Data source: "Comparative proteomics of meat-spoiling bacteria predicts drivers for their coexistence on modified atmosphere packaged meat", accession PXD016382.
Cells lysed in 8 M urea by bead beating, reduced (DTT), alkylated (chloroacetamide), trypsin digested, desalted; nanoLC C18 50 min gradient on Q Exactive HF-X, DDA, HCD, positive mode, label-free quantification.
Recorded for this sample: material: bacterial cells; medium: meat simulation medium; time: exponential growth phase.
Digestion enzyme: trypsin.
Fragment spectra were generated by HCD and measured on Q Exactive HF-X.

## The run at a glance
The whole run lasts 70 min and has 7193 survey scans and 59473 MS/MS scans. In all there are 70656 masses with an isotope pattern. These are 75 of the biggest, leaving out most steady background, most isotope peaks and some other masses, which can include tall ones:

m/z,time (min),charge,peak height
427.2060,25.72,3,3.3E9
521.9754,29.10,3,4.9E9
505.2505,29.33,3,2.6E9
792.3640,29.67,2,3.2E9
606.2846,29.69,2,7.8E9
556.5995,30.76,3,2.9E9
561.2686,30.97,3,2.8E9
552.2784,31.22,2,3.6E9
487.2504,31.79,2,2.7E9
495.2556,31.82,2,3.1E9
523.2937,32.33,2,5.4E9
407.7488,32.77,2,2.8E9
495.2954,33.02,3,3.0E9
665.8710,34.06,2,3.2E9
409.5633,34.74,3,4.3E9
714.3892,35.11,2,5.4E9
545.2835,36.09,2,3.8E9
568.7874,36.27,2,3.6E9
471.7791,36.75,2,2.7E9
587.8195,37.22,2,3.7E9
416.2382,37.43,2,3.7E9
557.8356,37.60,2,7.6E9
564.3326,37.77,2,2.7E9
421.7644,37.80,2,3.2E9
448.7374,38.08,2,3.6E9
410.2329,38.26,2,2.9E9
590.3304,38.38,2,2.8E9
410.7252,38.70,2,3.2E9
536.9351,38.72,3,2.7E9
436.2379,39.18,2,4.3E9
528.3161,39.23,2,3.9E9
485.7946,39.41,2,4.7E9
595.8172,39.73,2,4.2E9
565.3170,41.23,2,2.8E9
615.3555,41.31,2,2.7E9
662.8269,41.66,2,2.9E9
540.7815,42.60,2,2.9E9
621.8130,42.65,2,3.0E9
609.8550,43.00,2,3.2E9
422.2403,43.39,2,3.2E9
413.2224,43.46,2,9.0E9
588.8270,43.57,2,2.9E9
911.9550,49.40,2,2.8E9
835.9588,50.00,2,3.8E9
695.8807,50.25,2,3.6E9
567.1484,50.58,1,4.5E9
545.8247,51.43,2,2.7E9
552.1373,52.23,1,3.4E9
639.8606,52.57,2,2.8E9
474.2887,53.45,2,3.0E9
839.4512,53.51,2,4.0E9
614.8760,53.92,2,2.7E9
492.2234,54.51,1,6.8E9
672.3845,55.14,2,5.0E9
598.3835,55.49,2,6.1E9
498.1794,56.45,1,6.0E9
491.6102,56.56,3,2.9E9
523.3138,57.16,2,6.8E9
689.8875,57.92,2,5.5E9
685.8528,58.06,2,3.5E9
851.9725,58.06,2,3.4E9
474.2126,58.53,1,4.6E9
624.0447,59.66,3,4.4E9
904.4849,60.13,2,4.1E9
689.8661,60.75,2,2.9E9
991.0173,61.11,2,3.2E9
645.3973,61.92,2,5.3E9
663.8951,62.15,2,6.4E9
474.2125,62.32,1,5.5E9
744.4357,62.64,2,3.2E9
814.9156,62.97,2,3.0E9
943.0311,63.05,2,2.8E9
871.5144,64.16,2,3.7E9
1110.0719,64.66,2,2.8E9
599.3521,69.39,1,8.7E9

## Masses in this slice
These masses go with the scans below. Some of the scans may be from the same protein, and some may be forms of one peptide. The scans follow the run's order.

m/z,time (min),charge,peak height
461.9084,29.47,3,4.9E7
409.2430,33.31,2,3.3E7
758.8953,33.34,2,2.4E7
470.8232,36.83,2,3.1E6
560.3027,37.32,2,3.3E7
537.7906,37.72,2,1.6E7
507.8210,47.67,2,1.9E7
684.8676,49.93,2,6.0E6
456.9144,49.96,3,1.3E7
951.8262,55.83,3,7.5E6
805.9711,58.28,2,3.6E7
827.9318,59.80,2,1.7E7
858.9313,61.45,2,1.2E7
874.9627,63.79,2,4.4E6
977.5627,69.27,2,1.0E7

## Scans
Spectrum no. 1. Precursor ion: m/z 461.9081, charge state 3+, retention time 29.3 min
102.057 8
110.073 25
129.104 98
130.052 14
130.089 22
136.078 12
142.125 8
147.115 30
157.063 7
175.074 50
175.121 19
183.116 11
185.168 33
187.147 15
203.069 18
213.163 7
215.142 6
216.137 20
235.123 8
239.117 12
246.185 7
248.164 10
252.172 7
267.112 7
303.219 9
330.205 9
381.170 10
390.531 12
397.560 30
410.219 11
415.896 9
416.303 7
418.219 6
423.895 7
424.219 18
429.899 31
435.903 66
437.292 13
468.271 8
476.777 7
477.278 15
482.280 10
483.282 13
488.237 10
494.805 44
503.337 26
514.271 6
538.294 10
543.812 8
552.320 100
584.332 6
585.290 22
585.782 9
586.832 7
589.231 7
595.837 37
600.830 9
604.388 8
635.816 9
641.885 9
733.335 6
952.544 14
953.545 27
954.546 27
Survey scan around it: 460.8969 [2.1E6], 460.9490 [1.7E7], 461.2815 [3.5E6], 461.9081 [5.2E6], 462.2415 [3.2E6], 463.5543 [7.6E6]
Annotation:
102.057: Imm-E
110.073: Imm-H
129.104: y1-H2O+
130.089: y1-NH3+
136.078: Imm-Y
147.115: y1+
187.147: a2+
215.142: b2+
246.185: y2+
390.531: y9+++
488.237: b8++
538.294: y4+
585.290: y9++
635.816: y10++
733.335: b6+
Suggested sequence: LTHEDHIEYVK
Conf.: 99%
From: Glutathione biosynthesis bifunctional protein GshAB (gshAB, A0A7Z8CXN3)

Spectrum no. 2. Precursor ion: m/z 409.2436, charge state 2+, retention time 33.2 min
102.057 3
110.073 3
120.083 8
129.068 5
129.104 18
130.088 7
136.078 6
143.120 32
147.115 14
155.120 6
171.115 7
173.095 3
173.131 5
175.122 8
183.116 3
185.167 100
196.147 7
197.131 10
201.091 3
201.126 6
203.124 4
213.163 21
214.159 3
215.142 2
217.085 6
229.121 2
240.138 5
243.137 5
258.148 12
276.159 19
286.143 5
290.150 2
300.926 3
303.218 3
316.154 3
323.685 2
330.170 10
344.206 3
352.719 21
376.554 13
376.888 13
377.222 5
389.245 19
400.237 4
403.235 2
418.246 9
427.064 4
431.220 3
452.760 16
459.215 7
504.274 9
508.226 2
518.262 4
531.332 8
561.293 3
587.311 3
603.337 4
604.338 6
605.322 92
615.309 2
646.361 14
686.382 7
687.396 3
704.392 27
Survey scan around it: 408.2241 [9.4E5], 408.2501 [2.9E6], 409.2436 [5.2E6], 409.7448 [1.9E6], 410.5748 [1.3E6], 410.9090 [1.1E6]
Annotation:
102.057: Imm-E
129.104: y1-H2O+
130.088: y1-NH3+
147.115: y1+
173.131: internal VT-CO
183.116: internal VT-H2O
185.167: a2+
201.126: internal VT
213.163: b2+
215.142: internal IE-CO
217.085: internal TD
229.121: internal DI
243.137: internal IE
258.148: y2-H2O+
276.159: y2+
316.154: internal VTD
330.170: internal TDI
389.245: y3+
400.237: parent-H2O++
459.215: internal TDIE
504.274: y4+
587.311: y5-H2O+
605.322: y5+
686.382: y6-H2O+
704.392: y6+
Suggested sequence: LVTDIEK
Conf.: 99%
From: Glutathione biosynthesis bifunctional protein GshAB (gshAB, A0A7Z8CXN3)

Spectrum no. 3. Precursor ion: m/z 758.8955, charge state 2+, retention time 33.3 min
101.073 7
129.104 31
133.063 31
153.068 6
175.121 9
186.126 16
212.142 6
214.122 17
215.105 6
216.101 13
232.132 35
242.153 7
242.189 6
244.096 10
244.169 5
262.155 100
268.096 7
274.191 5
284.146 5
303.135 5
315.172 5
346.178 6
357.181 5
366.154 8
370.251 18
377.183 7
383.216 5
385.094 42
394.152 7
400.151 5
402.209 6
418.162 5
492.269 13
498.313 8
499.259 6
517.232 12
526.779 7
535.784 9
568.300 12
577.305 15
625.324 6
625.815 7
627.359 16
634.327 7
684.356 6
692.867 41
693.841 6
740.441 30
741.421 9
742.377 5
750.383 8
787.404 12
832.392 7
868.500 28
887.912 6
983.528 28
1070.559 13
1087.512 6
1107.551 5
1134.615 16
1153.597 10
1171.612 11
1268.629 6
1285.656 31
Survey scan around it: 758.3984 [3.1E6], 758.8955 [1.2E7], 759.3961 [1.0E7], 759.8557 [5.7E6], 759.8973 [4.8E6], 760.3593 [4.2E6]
Annotation:
101.073: Imm-Q
133.063: y1+
214.122: y2-H2O+
215.105: y2-NH3+
216.101: internal TN
232.132: y2+
242.153: internal IQ
242.189: b2+
244.096: internal QD
303.135: internal STN
315.172: internal TNV
346.178: y3+
357.181: internal LQD
370.251: b3+
418.162: internal DSTN
492.269: b8++
498.313: b4+
499.259: internal IQQE
517.232: y5-NH3+
526.779: b9-H2O++
535.784: b9++
577.305: b10-H2O++
627.359: b5+
634.327: b11-H2O++
684.356: b12-NH3++
692.867: b12++
740.441: b6+
750.383: parent-NH3++
868.500: b7+
983.528: b8+
1070.559: b9+
1153.597: b10-H2O+
1171.612: b10+
1268.629: b11-NH3+
1285.656: b11+
Suggested sequence: KIQQELQDSTNVN
Conf.: 99%
From: MmcQ/YjbR family DNA-binding protein (CKN69_04065, A0A7Z8D024)

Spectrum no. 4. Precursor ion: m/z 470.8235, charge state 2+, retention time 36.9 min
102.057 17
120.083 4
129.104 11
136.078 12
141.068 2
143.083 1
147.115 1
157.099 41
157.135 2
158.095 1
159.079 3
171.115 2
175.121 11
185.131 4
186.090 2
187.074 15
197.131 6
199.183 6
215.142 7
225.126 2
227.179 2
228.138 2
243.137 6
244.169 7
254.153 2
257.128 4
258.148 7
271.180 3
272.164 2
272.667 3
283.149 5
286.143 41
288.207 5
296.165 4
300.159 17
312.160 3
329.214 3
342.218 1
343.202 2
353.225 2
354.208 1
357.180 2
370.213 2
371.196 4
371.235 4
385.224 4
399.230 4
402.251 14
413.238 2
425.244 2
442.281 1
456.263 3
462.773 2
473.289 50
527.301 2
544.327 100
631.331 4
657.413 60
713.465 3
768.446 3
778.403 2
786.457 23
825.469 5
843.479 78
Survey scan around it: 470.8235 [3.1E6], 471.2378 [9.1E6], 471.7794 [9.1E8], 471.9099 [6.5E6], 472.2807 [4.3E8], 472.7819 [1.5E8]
Annotation: no assignments
Suggested sequence: unknown

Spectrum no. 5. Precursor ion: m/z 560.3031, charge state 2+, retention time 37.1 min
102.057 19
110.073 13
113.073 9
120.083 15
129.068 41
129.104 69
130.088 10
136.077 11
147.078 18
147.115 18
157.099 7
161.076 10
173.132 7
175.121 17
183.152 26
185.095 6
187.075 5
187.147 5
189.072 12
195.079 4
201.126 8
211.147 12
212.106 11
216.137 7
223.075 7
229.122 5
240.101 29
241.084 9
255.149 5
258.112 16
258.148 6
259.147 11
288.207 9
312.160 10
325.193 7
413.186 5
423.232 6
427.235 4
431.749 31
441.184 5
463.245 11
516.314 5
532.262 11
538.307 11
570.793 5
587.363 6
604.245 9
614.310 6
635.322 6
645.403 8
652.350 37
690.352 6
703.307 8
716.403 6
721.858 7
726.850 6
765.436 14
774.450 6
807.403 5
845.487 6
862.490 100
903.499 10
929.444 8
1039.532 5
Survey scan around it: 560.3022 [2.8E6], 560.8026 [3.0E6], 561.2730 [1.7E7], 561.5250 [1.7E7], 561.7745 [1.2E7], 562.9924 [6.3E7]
Annotation:
102.057: a1+
136.077: Imm-Y
175.121: y1+
240.101: b2-H2O+
241.084: b2-NH3+
258.112: b2+
325.193: internal PLN
423.232: y7-NH3++
431.749: y7++
538.307: y4+
635.322: y5-NH3+
652.350: y5+
765.436: y6+
862.490: y7+
Suggested sequence: EQPLNTYVR
Conf.: 99%
From: Glutathione biosynthesis bifunctional protein GshAB (gshAB, A0A7Z8CXN3)

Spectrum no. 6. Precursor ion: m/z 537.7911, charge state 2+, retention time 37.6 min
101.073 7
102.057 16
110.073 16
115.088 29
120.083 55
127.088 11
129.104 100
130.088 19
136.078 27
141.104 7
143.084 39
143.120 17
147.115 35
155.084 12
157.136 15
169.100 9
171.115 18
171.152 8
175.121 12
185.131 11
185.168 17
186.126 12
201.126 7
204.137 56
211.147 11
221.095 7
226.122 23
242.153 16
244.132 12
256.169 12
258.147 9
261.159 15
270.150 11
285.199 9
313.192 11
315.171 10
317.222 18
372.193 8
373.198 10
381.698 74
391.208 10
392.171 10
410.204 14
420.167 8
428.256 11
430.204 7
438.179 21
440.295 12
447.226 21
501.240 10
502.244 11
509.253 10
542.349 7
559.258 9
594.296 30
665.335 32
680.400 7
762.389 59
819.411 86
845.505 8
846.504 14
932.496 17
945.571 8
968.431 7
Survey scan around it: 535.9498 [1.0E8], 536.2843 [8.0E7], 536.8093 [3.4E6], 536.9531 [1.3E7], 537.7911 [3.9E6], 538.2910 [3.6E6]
Annotation:
102.057: Imm-E
115.088: a2+
120.083: Imm-F
127.088: internal GP-CO
129.104: y1-H2O+
130.088: y1-NH3+
141.104: internal PA-CO
143.084: b2+
143.120: internal LG-CO
147.115: y1+
155.084: internal GP
157.136: internal AL-CO
169.100: internal PA
171.115: internal LG
185.131: internal AL
186.126: y2-H2O+
204.137: y2+
226.122: internal GPA
242.153: internal ALG
256.169: b3+
285.199: a4+
313.192: b4+
315.171: y3-H2O+
381.698: y7++
430.204: y4-NH3+
447.226: y4+
559.258: internal PAFNE
594.296: y5+
665.335: y6+
762.389: y7+
819.411: y8+
932.496: y9+
Suggested sequence: AALGPAFNEGK
Conf.: 99%
From: Glutathione biosynthesis bifunctional protein GshAB (gshAB, A0A7Z8CXN3)

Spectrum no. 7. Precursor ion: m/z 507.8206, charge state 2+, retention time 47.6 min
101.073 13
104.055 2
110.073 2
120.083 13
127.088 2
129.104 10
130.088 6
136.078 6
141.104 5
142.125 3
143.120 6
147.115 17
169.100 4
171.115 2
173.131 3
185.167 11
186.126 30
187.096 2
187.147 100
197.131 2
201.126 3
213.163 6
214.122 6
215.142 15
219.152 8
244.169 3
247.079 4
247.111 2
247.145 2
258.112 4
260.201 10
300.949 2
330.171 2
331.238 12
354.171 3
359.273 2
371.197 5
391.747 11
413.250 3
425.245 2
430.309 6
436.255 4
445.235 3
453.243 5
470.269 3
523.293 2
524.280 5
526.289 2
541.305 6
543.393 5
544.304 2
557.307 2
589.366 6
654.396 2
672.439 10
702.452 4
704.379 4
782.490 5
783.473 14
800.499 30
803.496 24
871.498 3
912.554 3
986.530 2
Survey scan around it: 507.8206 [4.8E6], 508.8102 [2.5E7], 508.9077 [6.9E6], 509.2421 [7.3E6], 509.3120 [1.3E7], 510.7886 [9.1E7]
Annotation:
101.073: Imm-Q
129.104: y1-H2O+
130.088: y1-NH3+
143.120: internal VA-CO
147.115: y1+
171.115: internal VA
185.167: internal LV-CO
187.147: a2+
197.131: b2-H2O+
213.163: internal LV
215.142: b2+
258.112: internal QE
260.201: y2+
331.238: y3+
371.197: internal IQE
391.747: y7-H2O++
430.309: y4+
470.269: internal QELV
543.393: y5+
672.439: y6+
782.490: y7-H2O+
783.473: y7-NH3+
800.499: y7+
Suggested sequence: TIQELVAIK
Conf.: 99%
From: Glutathione biosynthesis bifunctional protein GshAB (gshAB, A0A7Z8CXN3)

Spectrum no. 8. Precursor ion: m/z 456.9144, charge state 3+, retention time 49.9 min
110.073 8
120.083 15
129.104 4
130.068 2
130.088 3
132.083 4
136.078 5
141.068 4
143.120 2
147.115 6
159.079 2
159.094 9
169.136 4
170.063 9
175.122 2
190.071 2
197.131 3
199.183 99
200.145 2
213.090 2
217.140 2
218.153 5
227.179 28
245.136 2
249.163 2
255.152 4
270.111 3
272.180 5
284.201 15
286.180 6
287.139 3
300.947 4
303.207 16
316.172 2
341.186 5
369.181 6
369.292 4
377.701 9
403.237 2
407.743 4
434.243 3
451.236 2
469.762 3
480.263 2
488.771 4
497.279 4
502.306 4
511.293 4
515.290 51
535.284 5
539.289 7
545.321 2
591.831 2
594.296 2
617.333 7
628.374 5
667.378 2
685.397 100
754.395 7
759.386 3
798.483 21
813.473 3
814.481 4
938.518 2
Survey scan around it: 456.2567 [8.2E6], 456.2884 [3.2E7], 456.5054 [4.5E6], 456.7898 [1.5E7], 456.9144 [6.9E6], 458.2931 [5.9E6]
Annotation:
110.073: Imm-H
159.094: Imm-W
175.122: y1+
272.180: a2+
287.139: y2-NH3+
377.701: y6++
403.237: y3+
434.243: y7++
451.236: parent-NH3+++
469.762: y8++
502.306: y4+
535.284: y9++
591.831: y10++
617.333: y5+
754.395: y6+
938.518: y8+
Suggested sequence: WLMAIHDVVER
Conf.: 90%
From: Glutathione biosynthesis bifunctional protein GshAB (gshAB, A0A7Z8CXN3)

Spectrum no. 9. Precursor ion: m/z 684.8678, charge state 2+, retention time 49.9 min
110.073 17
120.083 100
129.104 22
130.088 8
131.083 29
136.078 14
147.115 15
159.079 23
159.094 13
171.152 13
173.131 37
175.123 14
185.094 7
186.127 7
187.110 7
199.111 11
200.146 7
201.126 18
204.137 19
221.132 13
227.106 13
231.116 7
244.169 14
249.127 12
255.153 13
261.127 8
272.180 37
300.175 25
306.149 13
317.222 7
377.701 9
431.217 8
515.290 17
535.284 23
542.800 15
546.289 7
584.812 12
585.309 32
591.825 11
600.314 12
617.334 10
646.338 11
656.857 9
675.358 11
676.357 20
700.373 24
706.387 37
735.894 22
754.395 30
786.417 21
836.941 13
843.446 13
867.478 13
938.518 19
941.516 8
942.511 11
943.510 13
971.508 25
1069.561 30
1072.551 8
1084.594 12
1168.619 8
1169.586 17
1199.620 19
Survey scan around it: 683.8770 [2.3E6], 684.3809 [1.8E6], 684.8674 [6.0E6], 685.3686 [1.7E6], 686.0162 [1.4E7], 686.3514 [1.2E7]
The same neutral mass as scan 8, at another charge and at about the same time. Recurring here: scan 8's y1+, y5+, y6+, y6++, y8+, y9++ and y10++.
Annotation:
110.073: Imm-H
159.094: Imm-W
175.123: y1+
272.180: a2+
300.175: b2+
377.701: y6++
431.217: b3+
535.284: y9++
591.825: y10++
617.334: y5+
676.357: parent-NH3++
754.395: y6+
867.478: y7+
938.518: y8+
1069.561: y9+
Suggested sequence: WLMAIHDVVER
Conf.: 99%
From: Glutathione biosynthesis bifunctional protein GshAB (gshAB, A0A7Z8CXN3)

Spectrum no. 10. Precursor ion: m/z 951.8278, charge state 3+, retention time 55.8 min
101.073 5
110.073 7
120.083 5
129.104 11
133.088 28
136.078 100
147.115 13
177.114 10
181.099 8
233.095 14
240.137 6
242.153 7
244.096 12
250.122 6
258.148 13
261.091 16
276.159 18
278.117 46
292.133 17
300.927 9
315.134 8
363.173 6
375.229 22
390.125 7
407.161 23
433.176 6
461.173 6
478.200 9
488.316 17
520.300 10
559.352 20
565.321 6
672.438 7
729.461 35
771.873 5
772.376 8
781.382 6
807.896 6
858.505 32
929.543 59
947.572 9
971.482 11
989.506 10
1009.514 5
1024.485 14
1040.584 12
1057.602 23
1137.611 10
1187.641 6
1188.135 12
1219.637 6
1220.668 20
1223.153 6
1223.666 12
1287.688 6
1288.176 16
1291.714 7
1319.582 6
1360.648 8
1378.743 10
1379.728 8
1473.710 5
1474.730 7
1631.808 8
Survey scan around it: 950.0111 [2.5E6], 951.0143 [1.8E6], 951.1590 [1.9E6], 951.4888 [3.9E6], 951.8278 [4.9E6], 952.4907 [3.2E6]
Annotation:
101.073: Imm-Q
110.073: Imm-H
129.104: y1-H2O+
136.078: Imm-Y
147.115: y1+
242.153: internal GLA
244.096: internal NE
250.122: a2+
258.148: y2-H2O+
261.091: b2-NH3+
276.159: y2+
278.117: b2+
292.133: internal YQ
315.134: internal NEA
363.173: internal AYQ
375.229: y3+
407.161: b3+
461.173: b4-NH3+
478.200: b4+
488.316: y4+
520.300: y10-H2O++
559.352: y5+
672.438: y6+
729.461: y7+
771.873: b14-H2O++
772.376: b14-H2O++ M+1
858.505: y8+
929.543: y9+
1040.584: y10-NH3+
1057.602: y10+
1187.641: y22++
1188.135: y22++ M+1
1220.668: y11+
1223.153: y23++
1291.714: y12+
1360.648: b12+
1378.743: y13+
1473.710: b13+
Suggested sequence: YNEATALAHPYEISAYQAEGLALVEK isolated at M+2
Conf.: 99%
From: Glutathione biosynthesis bifunctional protein GshAB (gshAB, A0A7Z8CXN3)

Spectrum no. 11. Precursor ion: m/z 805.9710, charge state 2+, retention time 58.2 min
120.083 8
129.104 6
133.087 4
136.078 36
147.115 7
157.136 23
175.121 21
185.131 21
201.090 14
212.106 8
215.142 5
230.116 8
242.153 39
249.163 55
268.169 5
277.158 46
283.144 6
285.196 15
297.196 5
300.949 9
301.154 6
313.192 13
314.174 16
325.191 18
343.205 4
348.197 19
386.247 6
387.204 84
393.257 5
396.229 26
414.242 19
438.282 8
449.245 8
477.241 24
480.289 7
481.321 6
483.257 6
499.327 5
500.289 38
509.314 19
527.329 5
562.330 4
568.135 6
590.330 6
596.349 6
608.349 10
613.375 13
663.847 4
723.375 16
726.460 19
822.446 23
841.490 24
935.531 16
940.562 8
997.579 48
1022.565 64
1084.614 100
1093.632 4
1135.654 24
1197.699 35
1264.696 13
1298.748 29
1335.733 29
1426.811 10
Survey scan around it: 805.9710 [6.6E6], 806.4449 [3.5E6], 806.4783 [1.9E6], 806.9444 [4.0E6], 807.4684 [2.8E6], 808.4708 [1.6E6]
Annotation:
157.136: a2+
175.121: y1+
185.131: b2+
212.106: internal GAT-H2O
215.142: internal TI
230.116: internal GAT
242.153: b3+
285.196: a4+
313.192: b4+
343.205: internal LGAT
386.247: a5+
387.204: y3+
396.229: b5-H2O+
414.242: b5+
499.327: a6+
500.289: y4+
509.314: b6-H2O+
527.329: b6+
596.349: b7-H2O+
613.375: y5+
726.460: y6+
841.490: y7+
940.562: y8+
997.579: y9+
1084.614: y10+
1093.632: b12-H2O+
1197.699: y11+
1298.748: y12+
1426.811: y14+
Suggested sequence: ALGATISGVDLIIPDR
Conf.: 99%
From: Glutathione biosynthesis bifunctional protein GshAB (gshAB, A0A7Z8CXN3)
Likely co-fragmented peptide: YLAEISLVDQSFVK (2+, m/z 806.45): y1+ 147.115, b2+ 277.158, b3+ 348.197, y3+ 393.257, b4+ 477.241, y4+ 480.289, b5+ 590.330, y5+ 608.349, y6+ 723.375, y7+ 822.446, y8+ 935.531, y9+ 1022.565, y10+ 1135.654, y11+ 1264.696, y12+ 1335.733

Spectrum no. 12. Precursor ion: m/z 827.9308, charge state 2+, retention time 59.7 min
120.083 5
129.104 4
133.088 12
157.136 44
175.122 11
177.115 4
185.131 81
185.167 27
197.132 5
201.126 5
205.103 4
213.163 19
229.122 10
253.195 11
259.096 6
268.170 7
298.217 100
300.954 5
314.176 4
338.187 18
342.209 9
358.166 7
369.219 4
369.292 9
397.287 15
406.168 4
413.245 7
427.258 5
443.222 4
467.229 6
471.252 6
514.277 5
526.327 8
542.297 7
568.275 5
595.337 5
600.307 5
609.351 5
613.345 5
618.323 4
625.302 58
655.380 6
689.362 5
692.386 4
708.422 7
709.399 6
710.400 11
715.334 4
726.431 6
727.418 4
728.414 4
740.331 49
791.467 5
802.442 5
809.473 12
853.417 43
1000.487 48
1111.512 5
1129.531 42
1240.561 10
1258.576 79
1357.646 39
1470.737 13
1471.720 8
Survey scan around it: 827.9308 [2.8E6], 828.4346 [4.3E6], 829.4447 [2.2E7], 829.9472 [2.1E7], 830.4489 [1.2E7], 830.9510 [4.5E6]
Annotation:
120.083: Imm-F
157.136: a2+
175.122: y1+
185.131: b2+
185.167: internal LV-CO
201.126: internal VE-CO
213.163: internal LV
229.122: internal VE
259.096: internal EE
298.217: b3+
338.187: y2+
342.209: internal LVE
358.166: internal VEE
369.292: a4+
397.287: b4+
406.168: internal EEF
467.229: y3+
471.252: internal LVEE
526.327: b5+
568.275: y4+
625.302: y5+
655.380: b6+
740.331: y6+
802.442: b7+
853.417: y7+
1000.487: y8+
1111.512: y9-H2O+
1129.531: y9+
1240.561: y10-H2O+
1258.576: y10+
1357.646: y11+
1470.737: y12+
Suggested sequence: AILVEEFIDGTEYR
Conf.: 99%
From: Glutathione biosynthesis bifunctional protein GshAB (gshAB, A0A7Z8CXN3)

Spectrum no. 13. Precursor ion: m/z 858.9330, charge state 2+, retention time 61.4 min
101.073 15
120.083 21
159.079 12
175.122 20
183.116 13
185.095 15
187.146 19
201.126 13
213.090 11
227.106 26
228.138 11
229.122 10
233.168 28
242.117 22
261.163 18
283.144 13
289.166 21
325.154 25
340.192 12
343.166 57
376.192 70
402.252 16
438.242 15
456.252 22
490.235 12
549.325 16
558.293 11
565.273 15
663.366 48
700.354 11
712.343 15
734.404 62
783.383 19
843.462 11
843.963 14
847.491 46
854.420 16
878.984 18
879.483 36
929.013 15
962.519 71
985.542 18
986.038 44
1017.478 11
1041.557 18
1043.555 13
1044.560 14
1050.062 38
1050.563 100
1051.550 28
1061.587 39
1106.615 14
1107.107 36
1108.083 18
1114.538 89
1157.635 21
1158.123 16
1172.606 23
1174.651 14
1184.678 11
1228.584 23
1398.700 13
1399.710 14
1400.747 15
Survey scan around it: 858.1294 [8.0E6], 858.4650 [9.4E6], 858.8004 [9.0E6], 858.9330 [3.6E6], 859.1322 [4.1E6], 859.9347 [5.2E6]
Annotation:
120.083: Imm-F
233.168: a2+
261.163: b2+
343.166: internal DLN
376.192: b3+
490.235: y4-H2O+
565.273: y5+
712.343: y6+
783.383: y7+
854.420: y8+
1017.478: y9+
1114.538: y10+
1228.584: y11+
Suggested sequence: IFDLNPYAAFGMTEK
Conf.: 99%
From: Glutathione biosynthesis bifunctional protein GshAB (gshAB, A0A7Z8CXN3)

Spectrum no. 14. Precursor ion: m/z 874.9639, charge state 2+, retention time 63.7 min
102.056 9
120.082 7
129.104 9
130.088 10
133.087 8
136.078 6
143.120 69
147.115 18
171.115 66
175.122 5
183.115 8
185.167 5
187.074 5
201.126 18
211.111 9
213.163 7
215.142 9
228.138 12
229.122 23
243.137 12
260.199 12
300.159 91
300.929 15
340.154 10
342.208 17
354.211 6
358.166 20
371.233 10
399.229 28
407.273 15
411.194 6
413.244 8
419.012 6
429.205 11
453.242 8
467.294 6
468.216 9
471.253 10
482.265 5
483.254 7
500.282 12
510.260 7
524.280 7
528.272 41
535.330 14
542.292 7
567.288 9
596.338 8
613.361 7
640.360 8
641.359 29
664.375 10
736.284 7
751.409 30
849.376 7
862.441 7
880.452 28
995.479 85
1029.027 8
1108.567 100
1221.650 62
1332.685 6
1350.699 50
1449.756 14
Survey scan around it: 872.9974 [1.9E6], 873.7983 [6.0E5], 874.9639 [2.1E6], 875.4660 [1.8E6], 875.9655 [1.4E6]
Annotation:
102.056: Imm-E
120.082: Imm-F
129.104: y1-H2O+
130.088: y1-NH3+
143.120: a2+
147.115: y1+
171.115: b2+
201.126: internal EV-CO
211.111: internal EV-H2O
215.142: internal IE-CO
229.122: internal EV
243.137: internal IE
260.199: y2+
300.159: b3+
340.154: internal EVE-H2O
342.208: internal IEV
358.166: internal EVE
371.233: a4+
399.229: b4+
407.273: y3+
471.253: internal IEVE
510.260: b5-H2O+
528.272: b5+
535.330: y4+
613.361: a6+
641.359: b6+
664.375: y5+
751.409: y6+
862.441: y7-H2O+
880.452: y7+
995.479: y8+
1108.567: y9+
1221.650: y10+
1332.685: y11-H2O+
1350.699: y11+
1449.756: y12+
Suggested sequence: GIEVEILDESEQFLK
Conf.: 99%
From: Glutathione biosynthesis bifunctional protein GshAB (gshAB, A0A7Z8CXN3)

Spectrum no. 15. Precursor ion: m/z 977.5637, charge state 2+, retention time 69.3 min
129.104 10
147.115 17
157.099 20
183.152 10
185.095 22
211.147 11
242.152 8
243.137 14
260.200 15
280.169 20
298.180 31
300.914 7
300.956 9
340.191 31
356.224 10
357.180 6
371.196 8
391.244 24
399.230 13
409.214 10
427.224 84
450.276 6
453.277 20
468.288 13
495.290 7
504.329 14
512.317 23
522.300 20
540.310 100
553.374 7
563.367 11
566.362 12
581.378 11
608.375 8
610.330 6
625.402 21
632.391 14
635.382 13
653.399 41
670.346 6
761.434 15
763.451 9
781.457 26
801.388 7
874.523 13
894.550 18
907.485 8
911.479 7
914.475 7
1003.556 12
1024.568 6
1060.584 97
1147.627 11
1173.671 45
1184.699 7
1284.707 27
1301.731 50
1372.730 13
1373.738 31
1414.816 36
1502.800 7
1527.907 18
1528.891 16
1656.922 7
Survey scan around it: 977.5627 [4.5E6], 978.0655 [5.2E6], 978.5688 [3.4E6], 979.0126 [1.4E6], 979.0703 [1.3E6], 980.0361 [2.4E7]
Annotation:
129.104: y1-H2O+
147.115: y1+
157.099: a2+
183.152: internal PL-CO
185.095: b2+
211.147: internal PL
242.152: internal IQ
243.137: internal LE
260.200: y2+
280.169: b3-H2O+
298.180: b3+
340.191: internal PLE
356.224: internal LEL
371.196: internal IEQ
391.244: y3+
399.230: a4+
409.214: b4-H2O+
427.224: b4+
453.277: internal PLEL
504.329: y4+
512.317: a5+
522.300: b5-H2O+
540.310: b5+
566.362: internal PLELI
625.402: a6+
632.391: y5+
635.382: b6-H2O+
653.399: b6+
761.434: y6+
763.451: b7-H2O+
781.457: b7+
874.523: y7+
894.550: b8+
1003.556: y8+
1060.584: y9+
1173.671: y10+
1284.707: y11-NH3+
1301.731: y11+
1414.816: y12+
1527.907: y13+
Suggested sequence: SPLELIQLGEIEQLMLK
Conf.: 99%
From: Glutathione biosynthesis bifunctional protein GshAB (gshAB, A0A7Z8CXN3)

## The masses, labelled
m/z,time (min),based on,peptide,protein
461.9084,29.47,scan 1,LTHEDHIEYVK,gshAB
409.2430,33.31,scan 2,LVTDIEK,gshAB
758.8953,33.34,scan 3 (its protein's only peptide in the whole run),KIQQELQDSTNVN,MmcQ/YjbR family DNA-binding protein (A0A7Z8D024) (rests on one peptide)
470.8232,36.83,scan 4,unknown,-
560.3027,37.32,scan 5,EQPLNTYVR,gshAB
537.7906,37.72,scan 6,AALGPAFNEGK,gshAB
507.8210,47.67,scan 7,TIQELVAIK,gshAB
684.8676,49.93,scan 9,WLMAIHDVVER,gshAB
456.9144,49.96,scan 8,WLMAIHDVVER,gshAB
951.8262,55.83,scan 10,YNEATALAHPYEISAYQAEGLALVEK isolated at M+2,gshAB
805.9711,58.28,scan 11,ALGATISGVDLIIPDR,gshAB
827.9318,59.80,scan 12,AILVEEFIDGTEYR,gshAB
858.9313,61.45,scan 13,IFDLNPYAAFGMTEK,gshAB
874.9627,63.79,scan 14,GIEVEILDESEQFLK,gshAB
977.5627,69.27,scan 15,SPLELIQLGEIEQLMLK,gshAB

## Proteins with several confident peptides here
- Scans 1, 2, 5, 6, 7, 8, 9, 10, 11, 12, 13, 14 and 15: 12 peptides of Glutathione biosynthesis bifunctional protein GshAB (gshAB, A0A7Z8CXN3). These scans cover residues 11-21, 80-90, 209-217, 288-302, 332-357, 393-399, 446-471, 566-579, 605-613, 625-641 and 692-707 of its 767 residues.